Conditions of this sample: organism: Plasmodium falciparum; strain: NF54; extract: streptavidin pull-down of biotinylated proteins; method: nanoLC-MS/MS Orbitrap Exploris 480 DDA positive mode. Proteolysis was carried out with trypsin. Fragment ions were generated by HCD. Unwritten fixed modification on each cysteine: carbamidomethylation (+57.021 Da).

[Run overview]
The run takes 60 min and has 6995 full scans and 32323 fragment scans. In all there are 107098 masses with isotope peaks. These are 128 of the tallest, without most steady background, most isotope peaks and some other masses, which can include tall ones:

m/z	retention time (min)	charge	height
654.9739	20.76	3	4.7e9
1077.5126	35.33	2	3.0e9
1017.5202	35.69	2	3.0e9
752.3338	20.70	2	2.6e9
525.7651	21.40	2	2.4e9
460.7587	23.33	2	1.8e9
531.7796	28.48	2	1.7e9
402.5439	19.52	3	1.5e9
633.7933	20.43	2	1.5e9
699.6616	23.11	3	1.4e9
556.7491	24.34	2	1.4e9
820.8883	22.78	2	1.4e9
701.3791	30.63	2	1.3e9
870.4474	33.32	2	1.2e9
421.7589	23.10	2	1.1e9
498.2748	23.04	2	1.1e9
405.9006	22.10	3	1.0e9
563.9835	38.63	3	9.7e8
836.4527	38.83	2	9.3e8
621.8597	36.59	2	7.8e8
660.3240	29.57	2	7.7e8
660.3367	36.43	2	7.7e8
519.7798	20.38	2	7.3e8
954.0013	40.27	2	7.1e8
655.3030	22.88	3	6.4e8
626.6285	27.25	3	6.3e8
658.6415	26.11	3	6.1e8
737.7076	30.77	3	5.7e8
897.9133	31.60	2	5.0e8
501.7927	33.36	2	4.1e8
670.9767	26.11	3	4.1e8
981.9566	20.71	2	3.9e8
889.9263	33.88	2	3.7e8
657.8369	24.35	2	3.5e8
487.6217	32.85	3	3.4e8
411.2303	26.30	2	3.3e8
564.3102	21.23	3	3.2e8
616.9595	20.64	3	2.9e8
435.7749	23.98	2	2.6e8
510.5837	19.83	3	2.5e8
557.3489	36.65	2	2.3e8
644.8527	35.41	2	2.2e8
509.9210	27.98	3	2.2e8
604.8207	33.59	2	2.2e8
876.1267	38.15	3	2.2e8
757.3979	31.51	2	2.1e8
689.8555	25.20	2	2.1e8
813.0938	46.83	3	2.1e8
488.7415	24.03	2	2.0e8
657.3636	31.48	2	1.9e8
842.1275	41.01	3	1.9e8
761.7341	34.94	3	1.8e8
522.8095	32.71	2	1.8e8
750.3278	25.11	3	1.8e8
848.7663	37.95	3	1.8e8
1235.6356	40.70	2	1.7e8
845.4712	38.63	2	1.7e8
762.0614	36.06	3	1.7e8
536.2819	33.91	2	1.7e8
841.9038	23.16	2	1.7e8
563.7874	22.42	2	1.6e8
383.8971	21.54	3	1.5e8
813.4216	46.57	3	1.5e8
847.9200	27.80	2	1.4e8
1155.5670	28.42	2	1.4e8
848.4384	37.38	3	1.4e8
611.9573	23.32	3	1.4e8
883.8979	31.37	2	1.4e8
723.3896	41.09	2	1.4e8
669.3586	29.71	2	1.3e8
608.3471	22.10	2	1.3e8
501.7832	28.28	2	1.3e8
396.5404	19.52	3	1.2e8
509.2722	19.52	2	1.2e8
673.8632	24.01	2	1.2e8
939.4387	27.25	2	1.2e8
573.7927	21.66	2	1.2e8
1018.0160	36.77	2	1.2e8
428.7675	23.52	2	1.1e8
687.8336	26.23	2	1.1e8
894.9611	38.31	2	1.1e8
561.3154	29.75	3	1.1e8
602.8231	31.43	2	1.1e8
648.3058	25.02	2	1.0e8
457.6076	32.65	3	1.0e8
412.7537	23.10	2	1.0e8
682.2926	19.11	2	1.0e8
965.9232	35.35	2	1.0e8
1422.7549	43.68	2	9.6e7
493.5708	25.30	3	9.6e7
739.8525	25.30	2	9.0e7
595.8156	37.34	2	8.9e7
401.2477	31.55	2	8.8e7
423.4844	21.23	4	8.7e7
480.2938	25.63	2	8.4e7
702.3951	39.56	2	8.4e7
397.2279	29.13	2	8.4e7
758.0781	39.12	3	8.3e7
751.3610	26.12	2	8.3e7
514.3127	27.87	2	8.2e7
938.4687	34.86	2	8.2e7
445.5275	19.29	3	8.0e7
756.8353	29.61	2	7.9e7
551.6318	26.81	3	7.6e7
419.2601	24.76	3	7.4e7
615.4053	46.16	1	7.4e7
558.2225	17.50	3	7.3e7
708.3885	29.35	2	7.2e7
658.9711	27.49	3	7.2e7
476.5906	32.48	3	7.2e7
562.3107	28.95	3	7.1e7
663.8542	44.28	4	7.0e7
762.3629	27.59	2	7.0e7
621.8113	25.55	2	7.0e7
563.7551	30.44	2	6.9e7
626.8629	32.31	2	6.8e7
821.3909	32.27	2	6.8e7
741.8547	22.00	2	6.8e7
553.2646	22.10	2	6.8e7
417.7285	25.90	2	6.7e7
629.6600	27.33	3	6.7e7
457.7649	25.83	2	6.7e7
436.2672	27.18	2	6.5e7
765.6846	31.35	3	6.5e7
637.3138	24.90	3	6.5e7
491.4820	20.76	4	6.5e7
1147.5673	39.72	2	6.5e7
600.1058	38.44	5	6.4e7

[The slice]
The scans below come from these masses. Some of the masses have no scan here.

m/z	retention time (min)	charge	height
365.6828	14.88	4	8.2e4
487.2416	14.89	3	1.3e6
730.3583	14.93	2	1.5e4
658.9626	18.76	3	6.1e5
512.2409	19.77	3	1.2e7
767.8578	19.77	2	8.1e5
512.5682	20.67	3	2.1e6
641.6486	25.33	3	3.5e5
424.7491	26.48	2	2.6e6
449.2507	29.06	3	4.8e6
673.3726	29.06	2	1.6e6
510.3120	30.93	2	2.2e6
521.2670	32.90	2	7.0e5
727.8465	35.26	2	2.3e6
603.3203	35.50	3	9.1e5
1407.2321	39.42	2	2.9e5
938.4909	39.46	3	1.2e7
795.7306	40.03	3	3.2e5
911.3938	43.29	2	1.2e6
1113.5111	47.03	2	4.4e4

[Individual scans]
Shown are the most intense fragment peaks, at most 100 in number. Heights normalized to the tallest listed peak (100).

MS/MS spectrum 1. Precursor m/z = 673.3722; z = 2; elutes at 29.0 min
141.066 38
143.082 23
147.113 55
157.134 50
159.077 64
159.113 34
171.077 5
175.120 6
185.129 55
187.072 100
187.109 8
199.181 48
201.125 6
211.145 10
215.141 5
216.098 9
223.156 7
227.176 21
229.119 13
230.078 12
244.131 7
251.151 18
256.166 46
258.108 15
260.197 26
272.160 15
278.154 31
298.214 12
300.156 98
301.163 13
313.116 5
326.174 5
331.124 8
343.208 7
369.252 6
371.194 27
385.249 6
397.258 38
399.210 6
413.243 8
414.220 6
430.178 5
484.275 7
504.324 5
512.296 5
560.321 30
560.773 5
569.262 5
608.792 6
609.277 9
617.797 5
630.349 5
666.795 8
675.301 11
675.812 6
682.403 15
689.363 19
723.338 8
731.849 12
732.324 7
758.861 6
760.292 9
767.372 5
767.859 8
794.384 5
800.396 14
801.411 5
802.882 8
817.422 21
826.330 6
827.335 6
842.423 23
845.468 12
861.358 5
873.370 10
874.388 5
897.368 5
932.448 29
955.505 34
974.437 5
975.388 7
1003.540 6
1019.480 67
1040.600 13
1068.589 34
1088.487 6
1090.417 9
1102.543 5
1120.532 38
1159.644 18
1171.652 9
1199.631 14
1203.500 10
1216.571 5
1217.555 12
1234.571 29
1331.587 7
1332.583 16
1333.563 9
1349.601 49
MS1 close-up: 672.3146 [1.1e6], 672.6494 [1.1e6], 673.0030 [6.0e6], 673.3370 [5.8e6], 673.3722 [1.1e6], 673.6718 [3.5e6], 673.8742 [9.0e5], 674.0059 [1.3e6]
Best candidate: SVGVMRPDLIMK, probability 99%
Interpreted peaks: 147.113 y1 | 159.113 a2 | 187.109 b2 | 244.131 b3 | 278.154 y2 | 504.324 y4 | 630.349 b6 | 842.423 b8 | 955.505 b9 | 1003.540 y8 | 1040.600 a10 | 1068.589 b10 | 1159.644 y10 | 1199.631 b11

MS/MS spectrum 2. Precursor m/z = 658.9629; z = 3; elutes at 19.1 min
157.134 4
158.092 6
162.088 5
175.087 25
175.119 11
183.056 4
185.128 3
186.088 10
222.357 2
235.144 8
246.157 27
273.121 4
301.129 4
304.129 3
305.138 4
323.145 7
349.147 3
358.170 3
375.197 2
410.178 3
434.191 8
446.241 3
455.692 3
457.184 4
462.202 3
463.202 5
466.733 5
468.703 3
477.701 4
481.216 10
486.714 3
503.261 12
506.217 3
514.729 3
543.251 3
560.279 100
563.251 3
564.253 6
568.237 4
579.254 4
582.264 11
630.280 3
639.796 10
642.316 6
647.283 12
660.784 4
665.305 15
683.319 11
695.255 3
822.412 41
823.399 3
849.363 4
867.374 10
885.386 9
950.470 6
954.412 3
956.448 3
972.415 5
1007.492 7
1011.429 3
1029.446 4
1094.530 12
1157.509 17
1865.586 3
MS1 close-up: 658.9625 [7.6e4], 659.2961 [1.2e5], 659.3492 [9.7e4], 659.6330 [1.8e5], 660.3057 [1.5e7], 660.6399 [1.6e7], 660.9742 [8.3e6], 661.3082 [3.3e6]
Best candidate: no reliable match

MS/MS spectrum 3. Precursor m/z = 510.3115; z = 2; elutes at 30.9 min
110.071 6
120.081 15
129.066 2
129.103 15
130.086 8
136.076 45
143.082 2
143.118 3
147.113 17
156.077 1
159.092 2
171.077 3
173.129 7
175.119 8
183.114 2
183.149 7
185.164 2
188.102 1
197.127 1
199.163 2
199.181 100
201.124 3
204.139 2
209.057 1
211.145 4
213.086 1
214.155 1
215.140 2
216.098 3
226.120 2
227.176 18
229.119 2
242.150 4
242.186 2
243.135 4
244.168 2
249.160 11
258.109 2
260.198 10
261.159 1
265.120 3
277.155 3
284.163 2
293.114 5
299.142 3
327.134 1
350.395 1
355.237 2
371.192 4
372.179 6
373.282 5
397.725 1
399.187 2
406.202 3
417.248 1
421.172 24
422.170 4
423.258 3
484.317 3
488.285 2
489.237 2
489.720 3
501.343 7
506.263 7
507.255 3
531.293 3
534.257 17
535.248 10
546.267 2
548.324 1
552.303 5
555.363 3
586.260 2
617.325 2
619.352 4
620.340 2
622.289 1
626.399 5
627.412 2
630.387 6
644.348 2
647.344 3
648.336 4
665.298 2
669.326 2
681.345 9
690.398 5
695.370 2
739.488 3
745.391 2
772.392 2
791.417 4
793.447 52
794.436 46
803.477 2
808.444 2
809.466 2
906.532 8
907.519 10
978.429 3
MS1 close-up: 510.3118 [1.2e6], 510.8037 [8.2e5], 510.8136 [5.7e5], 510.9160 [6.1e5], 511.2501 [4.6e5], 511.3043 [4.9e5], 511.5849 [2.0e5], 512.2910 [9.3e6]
Best candidate: LIYEQLIK, probability 99%
Interpreted peaks: 129.103 y1-H2O | 130.086 y1-NH3 | 136.076 Y immonium | 147.113 y1 | 199.181 a2 | 214.155 QL-CO internal | 227.176 b2 | 242.150 QL internal | 242.186 y2-H2O | 249.160 IY-CO internal | 258.109 EQ internal | 260.198 y2 | 265.120 YE-CO internal | 277.155 IY internal | 293.114 YE internal | 355.237 QLI internal | 371.192 EQL internal | 373.282 y3 | 421.172 YEQ internal | 484.317 y4-NH3 | 501.343 y4 | 534.257 IYEQ internal | 630.387 y5 | 647.344 b5 | 793.447 y6 | 906.532 y7

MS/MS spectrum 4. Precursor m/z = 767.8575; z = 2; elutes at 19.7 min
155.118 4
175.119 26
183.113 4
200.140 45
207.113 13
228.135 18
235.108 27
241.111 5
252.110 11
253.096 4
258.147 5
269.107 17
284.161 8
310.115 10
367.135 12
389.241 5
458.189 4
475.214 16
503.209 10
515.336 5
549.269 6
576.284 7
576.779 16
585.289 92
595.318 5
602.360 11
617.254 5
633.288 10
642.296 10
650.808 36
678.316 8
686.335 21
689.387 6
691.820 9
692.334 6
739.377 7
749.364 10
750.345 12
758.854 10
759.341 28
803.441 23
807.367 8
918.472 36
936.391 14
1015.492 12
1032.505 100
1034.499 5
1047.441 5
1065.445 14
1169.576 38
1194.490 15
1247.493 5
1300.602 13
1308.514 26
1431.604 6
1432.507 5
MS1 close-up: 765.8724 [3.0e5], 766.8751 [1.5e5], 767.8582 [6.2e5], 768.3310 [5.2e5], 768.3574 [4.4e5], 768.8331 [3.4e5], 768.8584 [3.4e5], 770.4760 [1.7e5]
Best candidate: YAMHNDNSSGGLIR, probability 99%
Interpreted peaks: 175.119 y1 | 207.113 a2 | 235.108 b2 | 241.111 MH-CO internal | 252.110 HN internal | 269.107 MH internal | 367.135 HND internal | 475.214 a4 | 503.209 b4 | 515.336 y5 | 576.284 y11-H2O++ | 576.779 y11-NH3++ | 585.289 y11++ | 602.360 y6 | 617.254 b5 | 642.296 y12-NH3++ | 650.808 y12++ | 686.335 y13++ | 689.387 y7 | 758.854 prec-H2O++ | 759.341 prec-NH3++ | 803.441 y8 | 918.472 y9 | 1015.492 y10-NH3 | 1032.505 y10 | 1169.576 y11 | 1247.493 b12 | 1300.602 y12
Another precursor seems to contribute: NLNEEEEECLEK, charge 2, m/z 768.33; its peaks: 228.135 b2 | 389.241 y3 | 549.269 y4 | 678.316 y5 | 1065.445 y8 | 1194.490 y9

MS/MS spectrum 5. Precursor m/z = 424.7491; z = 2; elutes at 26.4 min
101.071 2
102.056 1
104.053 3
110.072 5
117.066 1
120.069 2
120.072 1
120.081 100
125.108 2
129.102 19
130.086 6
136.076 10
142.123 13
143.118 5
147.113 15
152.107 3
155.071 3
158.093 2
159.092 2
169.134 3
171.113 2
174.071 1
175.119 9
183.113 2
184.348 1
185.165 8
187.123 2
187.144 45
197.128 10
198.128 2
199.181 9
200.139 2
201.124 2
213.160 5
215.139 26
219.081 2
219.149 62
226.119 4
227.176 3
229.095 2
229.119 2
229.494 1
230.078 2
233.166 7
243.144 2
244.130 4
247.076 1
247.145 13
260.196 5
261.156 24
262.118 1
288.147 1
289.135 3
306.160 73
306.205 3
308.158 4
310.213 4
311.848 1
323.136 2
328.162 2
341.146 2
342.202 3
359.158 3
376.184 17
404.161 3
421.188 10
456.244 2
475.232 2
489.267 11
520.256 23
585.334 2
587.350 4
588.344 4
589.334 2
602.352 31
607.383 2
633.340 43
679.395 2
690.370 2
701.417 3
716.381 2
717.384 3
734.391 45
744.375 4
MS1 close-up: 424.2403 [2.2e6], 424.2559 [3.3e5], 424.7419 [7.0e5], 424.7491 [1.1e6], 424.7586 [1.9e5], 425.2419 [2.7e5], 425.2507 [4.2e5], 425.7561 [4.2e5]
Best candidate: FVLIDNK, probability 99%
Interpreted peaks: 120.081 F immonium | 129.102 y1-H2O | 130.086 y1-NH3 | 147.113 y1 | 219.149 a2 | 243.144 y2-H2O | 244.130 y2-NH3 | 247.145 b2 | 261.156 y2 | 342.202 LID internal | 359.158 y3-NH3 | 376.184 y3 | 456.244 LIDN internal | 489.267 y4 | 588.344 b5 | 602.352 y5 | 701.417 y6
Another precursor seems to contribute: ITIVDMR, charge 2, m/z 424.24; its peaks: 175.119 y1 | 215.139 b2 | 306.160 y2 | 421.188 y3 | 520.256 y4 | 633.340 y5 | 734.391 y6

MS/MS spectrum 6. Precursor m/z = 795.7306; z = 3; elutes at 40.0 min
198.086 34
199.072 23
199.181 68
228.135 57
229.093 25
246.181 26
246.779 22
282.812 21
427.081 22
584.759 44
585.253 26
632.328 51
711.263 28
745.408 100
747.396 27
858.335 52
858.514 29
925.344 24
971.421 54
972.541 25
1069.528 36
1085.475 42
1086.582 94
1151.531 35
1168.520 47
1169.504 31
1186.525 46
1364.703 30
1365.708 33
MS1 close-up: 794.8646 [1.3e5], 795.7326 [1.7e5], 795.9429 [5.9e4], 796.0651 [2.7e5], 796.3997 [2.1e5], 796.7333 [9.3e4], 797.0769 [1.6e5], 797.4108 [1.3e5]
Best candidate: SNENHEFLNTINNLIQEEVK, probability 99%
Interpreted peaks: 228.135 LN internal | 229.093 NN internal | 246.181 y2 | 584.759 b10-H2O++ | 585.253 b10-NH3++ | 632.328 y5 | 711.263 b6 | 745.408 y6 | 858.335 b7 | 971.421 b8 | 972.541 y8 | 1085.475 b9 | 1086.582 y9 | 1168.520 b10-H2O | 1169.504 b10-NH3 | 1186.525 b10

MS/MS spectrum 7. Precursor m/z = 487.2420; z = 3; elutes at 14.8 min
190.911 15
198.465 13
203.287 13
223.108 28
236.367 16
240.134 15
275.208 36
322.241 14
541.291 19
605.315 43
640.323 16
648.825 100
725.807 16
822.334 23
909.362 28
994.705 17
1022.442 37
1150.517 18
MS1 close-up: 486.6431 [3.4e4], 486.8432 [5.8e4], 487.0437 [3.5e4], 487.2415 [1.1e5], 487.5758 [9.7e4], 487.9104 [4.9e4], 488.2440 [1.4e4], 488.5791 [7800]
Best candidate: YSEDRYEEIKK, probability 85%
Interpreted peaks: 223.108 a2 | 275.208 y2 | 605.315 y9++ | 640.323 y10-NH3++ | 648.825 y10++

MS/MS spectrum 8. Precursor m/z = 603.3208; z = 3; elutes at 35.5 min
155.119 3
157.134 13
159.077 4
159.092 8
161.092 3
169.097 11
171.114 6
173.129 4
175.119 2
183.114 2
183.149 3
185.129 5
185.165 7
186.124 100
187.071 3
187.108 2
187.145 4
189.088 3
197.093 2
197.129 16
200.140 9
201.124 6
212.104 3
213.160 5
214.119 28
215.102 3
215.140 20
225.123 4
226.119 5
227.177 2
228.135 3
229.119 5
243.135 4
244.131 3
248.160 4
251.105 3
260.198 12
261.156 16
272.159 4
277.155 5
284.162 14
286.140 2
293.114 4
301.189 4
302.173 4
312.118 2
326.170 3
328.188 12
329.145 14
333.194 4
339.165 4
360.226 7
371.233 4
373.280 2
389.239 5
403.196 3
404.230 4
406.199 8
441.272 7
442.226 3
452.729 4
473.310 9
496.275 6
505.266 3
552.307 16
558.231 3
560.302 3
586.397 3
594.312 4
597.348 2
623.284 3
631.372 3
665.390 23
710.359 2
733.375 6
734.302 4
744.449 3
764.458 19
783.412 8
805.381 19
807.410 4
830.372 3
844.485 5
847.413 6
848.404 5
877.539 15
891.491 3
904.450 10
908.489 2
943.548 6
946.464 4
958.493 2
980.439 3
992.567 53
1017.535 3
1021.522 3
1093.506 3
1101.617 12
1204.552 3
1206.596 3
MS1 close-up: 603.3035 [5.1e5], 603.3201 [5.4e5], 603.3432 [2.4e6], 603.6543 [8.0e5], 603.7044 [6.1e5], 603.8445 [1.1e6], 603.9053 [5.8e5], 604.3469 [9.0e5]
Best candidate: ELNEEHIVEEILVNK, probability 90%
Interpreted peaks: 215.140 a2 | 225.123 b2-H2O | 243.135 b2 | 244.131 y2-NH3 | 261.156 y2 | 339.165 b3-H2O | 360.226 y3 | 473.310 y4 | 586.397 y5 | 597.348 y10++ | 734.302 b6-H2O | 783.412 y13++ | 844.485 y7 | 943.548 y8 | 946.464 b8-H2O | 1093.506 b9 | 1204.552 b10-H2O

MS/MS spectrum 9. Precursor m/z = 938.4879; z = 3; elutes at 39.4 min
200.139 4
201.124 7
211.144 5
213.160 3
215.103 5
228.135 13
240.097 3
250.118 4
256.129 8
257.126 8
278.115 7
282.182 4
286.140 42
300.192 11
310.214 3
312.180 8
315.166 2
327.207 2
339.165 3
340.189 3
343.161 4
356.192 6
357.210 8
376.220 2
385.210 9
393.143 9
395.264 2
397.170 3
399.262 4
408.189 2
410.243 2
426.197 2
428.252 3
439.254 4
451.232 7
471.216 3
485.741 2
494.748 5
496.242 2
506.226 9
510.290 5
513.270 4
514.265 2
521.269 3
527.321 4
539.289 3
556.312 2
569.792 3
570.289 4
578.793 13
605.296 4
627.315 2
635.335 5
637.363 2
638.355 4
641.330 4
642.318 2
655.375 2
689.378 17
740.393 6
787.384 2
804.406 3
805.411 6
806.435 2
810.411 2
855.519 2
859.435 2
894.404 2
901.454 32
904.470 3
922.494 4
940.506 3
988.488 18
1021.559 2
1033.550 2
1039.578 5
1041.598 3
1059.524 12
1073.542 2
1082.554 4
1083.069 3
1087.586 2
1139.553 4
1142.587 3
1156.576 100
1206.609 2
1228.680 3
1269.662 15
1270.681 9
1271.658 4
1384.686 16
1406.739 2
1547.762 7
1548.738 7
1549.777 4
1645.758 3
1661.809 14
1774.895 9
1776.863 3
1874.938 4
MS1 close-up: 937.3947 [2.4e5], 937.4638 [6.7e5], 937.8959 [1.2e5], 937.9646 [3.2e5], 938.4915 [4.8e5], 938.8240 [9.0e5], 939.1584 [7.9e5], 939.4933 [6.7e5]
Best candidate: GIDVQQVSLVINYDLPASPDTYIHR, probability 99%
Interpreted peaks: 200.139 VQ-CO internal | 201.124 SL internal | 211.144 LP internal | 213.160 LV internal | 215.103 DV internal | 228.135 VQ internal | 250.118 NY-CO internal | 256.129 PAS internal | 257.126 QQ internal | 278.115 NY internal | 282.182 LPA internal | 286.140 b3 | 300.192 VSL internal | 312.180 y2 | 315.166 QVS internal | 343.161 DVQ internal | 356.192 VQQ internal | 385.210 b4 | 393.143 NYD internal | 399.262 VSLV internal | 428.252 QVSL internal | 451.232 y7++ | 485.741 y8-H2O++ | 494.748 y8++ | 496.242 b5-NH3 | 506.226 INYD internal | 513.270 b5 | 521.269 y9-H2O++ | 569.792 y10-H2O++ | 570.289 y10-NH3++ | 578.793 y10++ | 635.335 y11++ | 641.330 b6 | 689.378 y5 | 740.393 b7 | 787.384 y6-NH3 | 804.406 y6 | 810.411 b8-NH3 | 901.454 y7 | 922.494 b9-H2O | 940.506 b9 | 988.488 y8 | 1021.559 b10-H2O | 1039.578 b10 | 1059.524 y9 | 1139.553 y10-NH3 | 1142.587 y20-NH3++ | 1156.576 y10 | 1206.609 y21-NH3++ | 1269.662 y11 | 1384.686 y12 | 1547.762 y13 | 1661.809 y14 | 1774.895 y15

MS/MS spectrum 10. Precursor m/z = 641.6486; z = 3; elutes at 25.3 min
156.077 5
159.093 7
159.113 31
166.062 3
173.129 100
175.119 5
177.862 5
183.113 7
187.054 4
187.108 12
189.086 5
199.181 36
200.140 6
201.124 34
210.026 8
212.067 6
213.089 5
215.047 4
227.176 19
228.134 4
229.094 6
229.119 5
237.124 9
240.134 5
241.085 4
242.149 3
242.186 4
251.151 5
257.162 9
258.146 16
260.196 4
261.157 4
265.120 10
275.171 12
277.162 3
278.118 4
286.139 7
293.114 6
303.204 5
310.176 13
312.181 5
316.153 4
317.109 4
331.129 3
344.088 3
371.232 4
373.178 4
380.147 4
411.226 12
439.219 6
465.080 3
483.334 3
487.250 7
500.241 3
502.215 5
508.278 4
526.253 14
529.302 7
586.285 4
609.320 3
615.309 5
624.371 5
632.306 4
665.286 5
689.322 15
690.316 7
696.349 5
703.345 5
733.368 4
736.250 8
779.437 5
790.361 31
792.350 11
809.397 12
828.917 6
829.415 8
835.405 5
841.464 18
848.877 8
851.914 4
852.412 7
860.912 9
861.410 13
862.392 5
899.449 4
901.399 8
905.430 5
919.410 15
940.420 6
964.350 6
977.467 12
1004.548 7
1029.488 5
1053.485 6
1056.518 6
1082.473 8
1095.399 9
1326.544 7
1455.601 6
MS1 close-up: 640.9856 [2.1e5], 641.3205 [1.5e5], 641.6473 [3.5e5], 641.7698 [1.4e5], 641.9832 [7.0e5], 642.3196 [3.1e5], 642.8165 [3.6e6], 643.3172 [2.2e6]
Best candidate: ILIKEDEYETYDTYK, probability 99%
Interpreted peaks: 199.181 a2 | 227.176 b2 | 310.176 y2 | 371.232 IKE internal | 380.147 TYD internal | 411.226 y3 | 502.215 KEDE internal | 526.253 y4 | 689.322 y5 | 790.361 y6 | 792.350 y12++ | 841.464 b7 | 848.877 y13++ | 901.399 y7-H2O | 905.430 y14++ | 919.410 y7 | 1004.548 b8 | 1082.473 y8 | 1326.544 y10 | 1455.601 y11

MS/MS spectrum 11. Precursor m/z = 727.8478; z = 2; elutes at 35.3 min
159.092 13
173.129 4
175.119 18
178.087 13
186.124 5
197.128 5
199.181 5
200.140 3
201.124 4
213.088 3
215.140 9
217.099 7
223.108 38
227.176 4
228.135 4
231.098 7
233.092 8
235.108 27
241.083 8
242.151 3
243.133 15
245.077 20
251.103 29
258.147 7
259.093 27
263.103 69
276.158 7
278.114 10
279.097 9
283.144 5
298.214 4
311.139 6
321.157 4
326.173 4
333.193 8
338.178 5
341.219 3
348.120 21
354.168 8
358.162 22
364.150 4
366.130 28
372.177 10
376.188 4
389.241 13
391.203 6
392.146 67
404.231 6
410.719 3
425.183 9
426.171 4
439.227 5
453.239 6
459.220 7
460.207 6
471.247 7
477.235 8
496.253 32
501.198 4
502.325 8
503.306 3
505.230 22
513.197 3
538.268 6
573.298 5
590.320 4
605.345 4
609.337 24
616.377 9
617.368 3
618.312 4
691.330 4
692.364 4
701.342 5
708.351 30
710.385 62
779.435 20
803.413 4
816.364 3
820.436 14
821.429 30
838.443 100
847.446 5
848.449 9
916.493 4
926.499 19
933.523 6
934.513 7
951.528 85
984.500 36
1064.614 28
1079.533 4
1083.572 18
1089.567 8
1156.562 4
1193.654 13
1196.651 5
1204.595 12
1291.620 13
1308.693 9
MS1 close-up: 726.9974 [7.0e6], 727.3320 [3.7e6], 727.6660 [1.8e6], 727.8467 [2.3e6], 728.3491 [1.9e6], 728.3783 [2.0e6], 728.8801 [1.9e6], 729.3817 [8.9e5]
Best candidate: YSDYFYNILEK, probability 99%
Interpreted peaks: 223.108 a2 | 233.092 b2-H2O | 251.103 b2 | 258.147 y2-H2O | 276.158 y2 | 348.120 b3-H2O | 366.130 b3 | 389.241 y3 | 502.325 y4 | 616.377 y5 | 779.435 y6 | 926.499 y7 | 1089.567 y8 | 1204.595 y9 | 1291.620 y10
Another precursor seems to contribute: FDELLQTLGTYR, charge 2, m/z 728.38; its peaks: 175.119 y1 | 263.103 b2 | 392.146 b3 | 496.253 y4 | 505.230 b4 | 609.337 y5 | 618.312 b5 | 710.385 y6 | 838.443 y7 | 951.528 y8 | 1064.614 y9 | 1193.654 y10 | 1308.693 y11

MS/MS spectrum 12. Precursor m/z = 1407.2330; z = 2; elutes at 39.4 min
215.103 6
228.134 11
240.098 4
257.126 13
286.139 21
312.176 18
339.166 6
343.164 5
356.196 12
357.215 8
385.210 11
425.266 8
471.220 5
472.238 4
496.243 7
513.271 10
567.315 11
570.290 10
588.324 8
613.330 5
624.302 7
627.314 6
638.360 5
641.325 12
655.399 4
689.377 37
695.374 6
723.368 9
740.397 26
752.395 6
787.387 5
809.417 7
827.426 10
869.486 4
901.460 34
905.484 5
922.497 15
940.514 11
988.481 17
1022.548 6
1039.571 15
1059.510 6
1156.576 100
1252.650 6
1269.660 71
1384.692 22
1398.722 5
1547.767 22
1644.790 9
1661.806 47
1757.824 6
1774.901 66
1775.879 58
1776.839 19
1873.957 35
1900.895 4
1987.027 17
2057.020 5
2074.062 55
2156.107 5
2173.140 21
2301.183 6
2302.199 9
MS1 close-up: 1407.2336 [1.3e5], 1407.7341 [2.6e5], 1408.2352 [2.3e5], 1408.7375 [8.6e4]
Same neutral mass as scan 9, at another charge and at about the same time. Recurring here: that scan's y8, y9, y10, y11, y12, y13, y14 and y15.
Best candidate: GIDVQQVSLVINYDLPASPDTYIHR, probability 99%
Interpreted peaks: 215.103 DV internal | 228.134 VQ internal | 257.126 QQ internal | 286.139 b3 | 312.176 y2 | 343.164 DVQ internal | 356.196 VQQ internal | 357.215 a4 | 385.210 b4 | 425.266 y3 | 471.220 DVQQ internal | 496.243 b5-NH3 | 513.271 b5 | 588.324 y4 | 613.330 a6 | 624.302 b6-NH3 | 641.325 b6 | 689.377 y5 | 723.368 b7-NH3 | 740.397 b7 | 787.387 y6-NH3 | 809.417 b8-H2O | 827.426 b8 | 901.460 y7 | 922.497 b9-H2O | 940.514 b9 | 988.481 y8 | 1022.548 b10-NH3 | 1039.571 b10 | 1059.510 y9 | 1156.576 y10 | 1252.650 y11-NH3 | 1269.660 y11 | 1384.692 y12 | 1398.722 prec-NH3++ | 1547.767 y13 | 1644.790 y14-NH3 | 1661.806 y14 | 1757.824 y15-NH3 | 1774.901 y15 | 1873.957 y16 | 1987.027 y17 | 2057.020 y18-NH3 | 2074.062 y18 | 2156.107 y19-NH3 | 2173.140 y19 | 2301.183 y20 | 2302.199 y20 13C

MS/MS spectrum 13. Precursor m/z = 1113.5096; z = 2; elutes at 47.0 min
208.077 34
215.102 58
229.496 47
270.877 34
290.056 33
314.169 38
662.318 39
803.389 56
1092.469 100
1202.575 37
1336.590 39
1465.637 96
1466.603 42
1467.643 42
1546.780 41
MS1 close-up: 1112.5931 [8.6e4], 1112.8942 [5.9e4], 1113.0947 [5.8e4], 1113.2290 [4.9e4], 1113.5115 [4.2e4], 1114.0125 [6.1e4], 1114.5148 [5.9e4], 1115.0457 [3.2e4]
Best candidate: DVVSNFVEMLCEGK[Biotin]MNK, probability 35%
Interpreted peaks: 215.102 b2 | 314.169 b3 | 662.318 b6 | 803.389 y5 | 1092.469 y7 | 1336.590 y9 | 1465.637 y10

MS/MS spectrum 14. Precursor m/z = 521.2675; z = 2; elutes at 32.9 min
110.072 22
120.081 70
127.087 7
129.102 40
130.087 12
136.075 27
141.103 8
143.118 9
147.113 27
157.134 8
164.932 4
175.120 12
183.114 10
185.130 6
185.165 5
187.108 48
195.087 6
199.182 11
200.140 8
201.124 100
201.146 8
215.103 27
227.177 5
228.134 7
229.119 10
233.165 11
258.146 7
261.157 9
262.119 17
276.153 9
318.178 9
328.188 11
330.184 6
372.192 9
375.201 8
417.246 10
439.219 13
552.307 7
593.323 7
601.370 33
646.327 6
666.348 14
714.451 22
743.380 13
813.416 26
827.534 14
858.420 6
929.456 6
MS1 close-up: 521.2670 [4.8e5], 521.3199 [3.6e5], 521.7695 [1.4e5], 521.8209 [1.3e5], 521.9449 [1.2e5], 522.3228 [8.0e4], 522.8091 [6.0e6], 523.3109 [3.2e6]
Best candidate: DLFNLYEK, probability 99%
Interpreted peaks: 120.081 F immonium | 129.102 y1-H2O | 130.087 y1-NH3 | 136.075 Y immonium | 147.113 y1 | 200.140 NL-CO internal | 201.124 a2 | 228.134 NL internal | 229.119 b2 | 258.146 y2-H2O | 262.119 FN internal | 276.153 y2 | 375.201 LFN internal | 439.219 y3 | 552.307 y4 | 666.348 y5 | 813.416 y6

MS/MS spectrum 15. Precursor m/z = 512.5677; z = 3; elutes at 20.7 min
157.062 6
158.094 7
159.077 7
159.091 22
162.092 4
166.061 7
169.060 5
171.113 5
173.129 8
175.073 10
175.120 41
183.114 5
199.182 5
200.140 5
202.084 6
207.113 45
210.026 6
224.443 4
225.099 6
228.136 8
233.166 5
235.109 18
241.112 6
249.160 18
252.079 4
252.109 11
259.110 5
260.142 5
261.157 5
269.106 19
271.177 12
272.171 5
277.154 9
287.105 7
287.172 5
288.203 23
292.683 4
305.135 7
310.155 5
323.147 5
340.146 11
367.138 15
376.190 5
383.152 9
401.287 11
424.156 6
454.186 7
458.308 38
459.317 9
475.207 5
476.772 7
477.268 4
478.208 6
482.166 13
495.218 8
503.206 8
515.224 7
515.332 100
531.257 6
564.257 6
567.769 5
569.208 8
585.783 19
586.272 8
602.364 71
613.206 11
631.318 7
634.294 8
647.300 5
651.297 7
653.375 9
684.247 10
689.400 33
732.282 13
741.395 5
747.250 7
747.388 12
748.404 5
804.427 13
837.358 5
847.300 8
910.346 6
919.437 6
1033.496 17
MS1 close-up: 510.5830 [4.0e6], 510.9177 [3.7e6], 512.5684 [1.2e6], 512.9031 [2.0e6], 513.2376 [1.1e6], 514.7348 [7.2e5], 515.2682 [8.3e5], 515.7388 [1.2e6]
Compared with scan 4, this peptide measures about 0.98 Da heavier. Shared peaks include that scan's b2, b4, y1, y5, y6 and y7. Moved by the same mass, divided by the ion's charge: that scan's y8 to 804.427, y9 to 919.437, y10 to 1033.496, y11++ to 585.783, y12++ to 651.297.
Best candidate: YAMHNDN[Deamidated]SSGGLIR, probability 98%
Interpreted peaks: 157.062 SS-H2O internal | 158.094 y1-NH3 | 171.113 GL internal | 175.073 SS internal | 175.120 y1 | 202.084 SGG internal | 207.113 a2 | 228.136 GGL internal | 235.109 b2 | 241.112 MH-CO internal | 252.109 b4++ | 269.106 MH internal | 271.177 y2-NH3 | 288.203 y2 | 292.683 y6-H2O++ | 340.146 AMH internal | 367.138 HND internal | 383.152 MHN internal | 401.287 y3 | 424.156 b7++ | 454.186 AMHN internal | 458.308 y4 | 482.166 HNDN[Deamidated] internal | 503.206 b4 | 515.332 y5 | 585.783 y11++ | 602.364 y6 | 651.297 y12++ | 689.400 y7 | 732.282 b6 | 804.427 y8 | 847.300 b7 | 919.437 y9 | 1033.496 y10

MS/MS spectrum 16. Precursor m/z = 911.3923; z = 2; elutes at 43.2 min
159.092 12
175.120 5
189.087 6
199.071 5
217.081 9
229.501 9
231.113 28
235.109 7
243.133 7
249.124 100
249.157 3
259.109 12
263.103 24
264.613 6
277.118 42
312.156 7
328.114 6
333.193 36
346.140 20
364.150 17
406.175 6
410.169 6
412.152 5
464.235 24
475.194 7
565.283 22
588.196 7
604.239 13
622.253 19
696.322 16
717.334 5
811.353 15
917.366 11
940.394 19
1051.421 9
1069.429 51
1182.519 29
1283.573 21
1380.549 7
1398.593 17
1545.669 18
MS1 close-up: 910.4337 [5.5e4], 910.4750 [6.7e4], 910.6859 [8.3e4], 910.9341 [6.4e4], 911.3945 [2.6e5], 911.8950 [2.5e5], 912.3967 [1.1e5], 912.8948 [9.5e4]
Best candidate: EFFDTIEEDMTMWK, probability 99%
Interpreted peaks: 159.092 W immonium | 189.087 DT-CO internal | 199.071 DT-H2O internal | 217.081 DT internal | 235.109 FD-CO internal | 243.133 IE internal | 249.124 a2 | 259.109 b2-H2O | 263.103 FD internal | 277.118 b2 | 333.193 y2 | 346.140 FDT-H2O internal | 364.150 FDT internal | 406.175 b3-H2O | 410.169 FFD internal | 464.235 y3 | 565.283 y4 | 622.253 b5-H2O | 696.322 y5 | 811.353 y6 | 940.394 y7 | 1051.421 y8-H2O | 1069.429 y8 | 1182.519 y9 | 1283.573 y10 | 1398.593 y11 | 1545.669 y12

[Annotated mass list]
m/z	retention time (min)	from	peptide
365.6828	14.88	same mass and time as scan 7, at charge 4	YSEDRYEEIKK
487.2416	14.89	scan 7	YSEDRYEEIKK
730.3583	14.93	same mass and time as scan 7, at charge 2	YSEDRYEEIKK
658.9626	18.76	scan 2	unknown
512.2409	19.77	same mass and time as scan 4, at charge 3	YAMHNDNSSGGLIR
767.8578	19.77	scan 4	YAMHNDNSSGGLIR
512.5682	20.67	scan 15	YAMHNDN[Deamidated]SSGGLIR
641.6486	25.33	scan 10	ILIKEDEYETYDTYK
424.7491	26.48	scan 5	FVLIDNK
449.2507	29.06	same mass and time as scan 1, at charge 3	SVGVMRPDLIMK
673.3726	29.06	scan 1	SVGVMRPDLIMK
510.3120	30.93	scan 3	LIYEQLIK
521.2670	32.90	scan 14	DLFNLYEK
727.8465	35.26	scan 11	YSDYFYNILEK
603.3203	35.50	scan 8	ELNEEHIVEEILVNK
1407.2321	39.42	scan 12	GIDVQQVSLVINYDLPASPDTYIHR
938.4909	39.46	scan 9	GIDVQQVSLVINYDLPASPDTYIHR
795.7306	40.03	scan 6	SNENHEFLNTINNLIQEEVK
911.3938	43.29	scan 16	EFFDTIEEDMTMWK
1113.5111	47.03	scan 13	DVVSNFVEMLCEGK[Biotin]MNK (only a guess)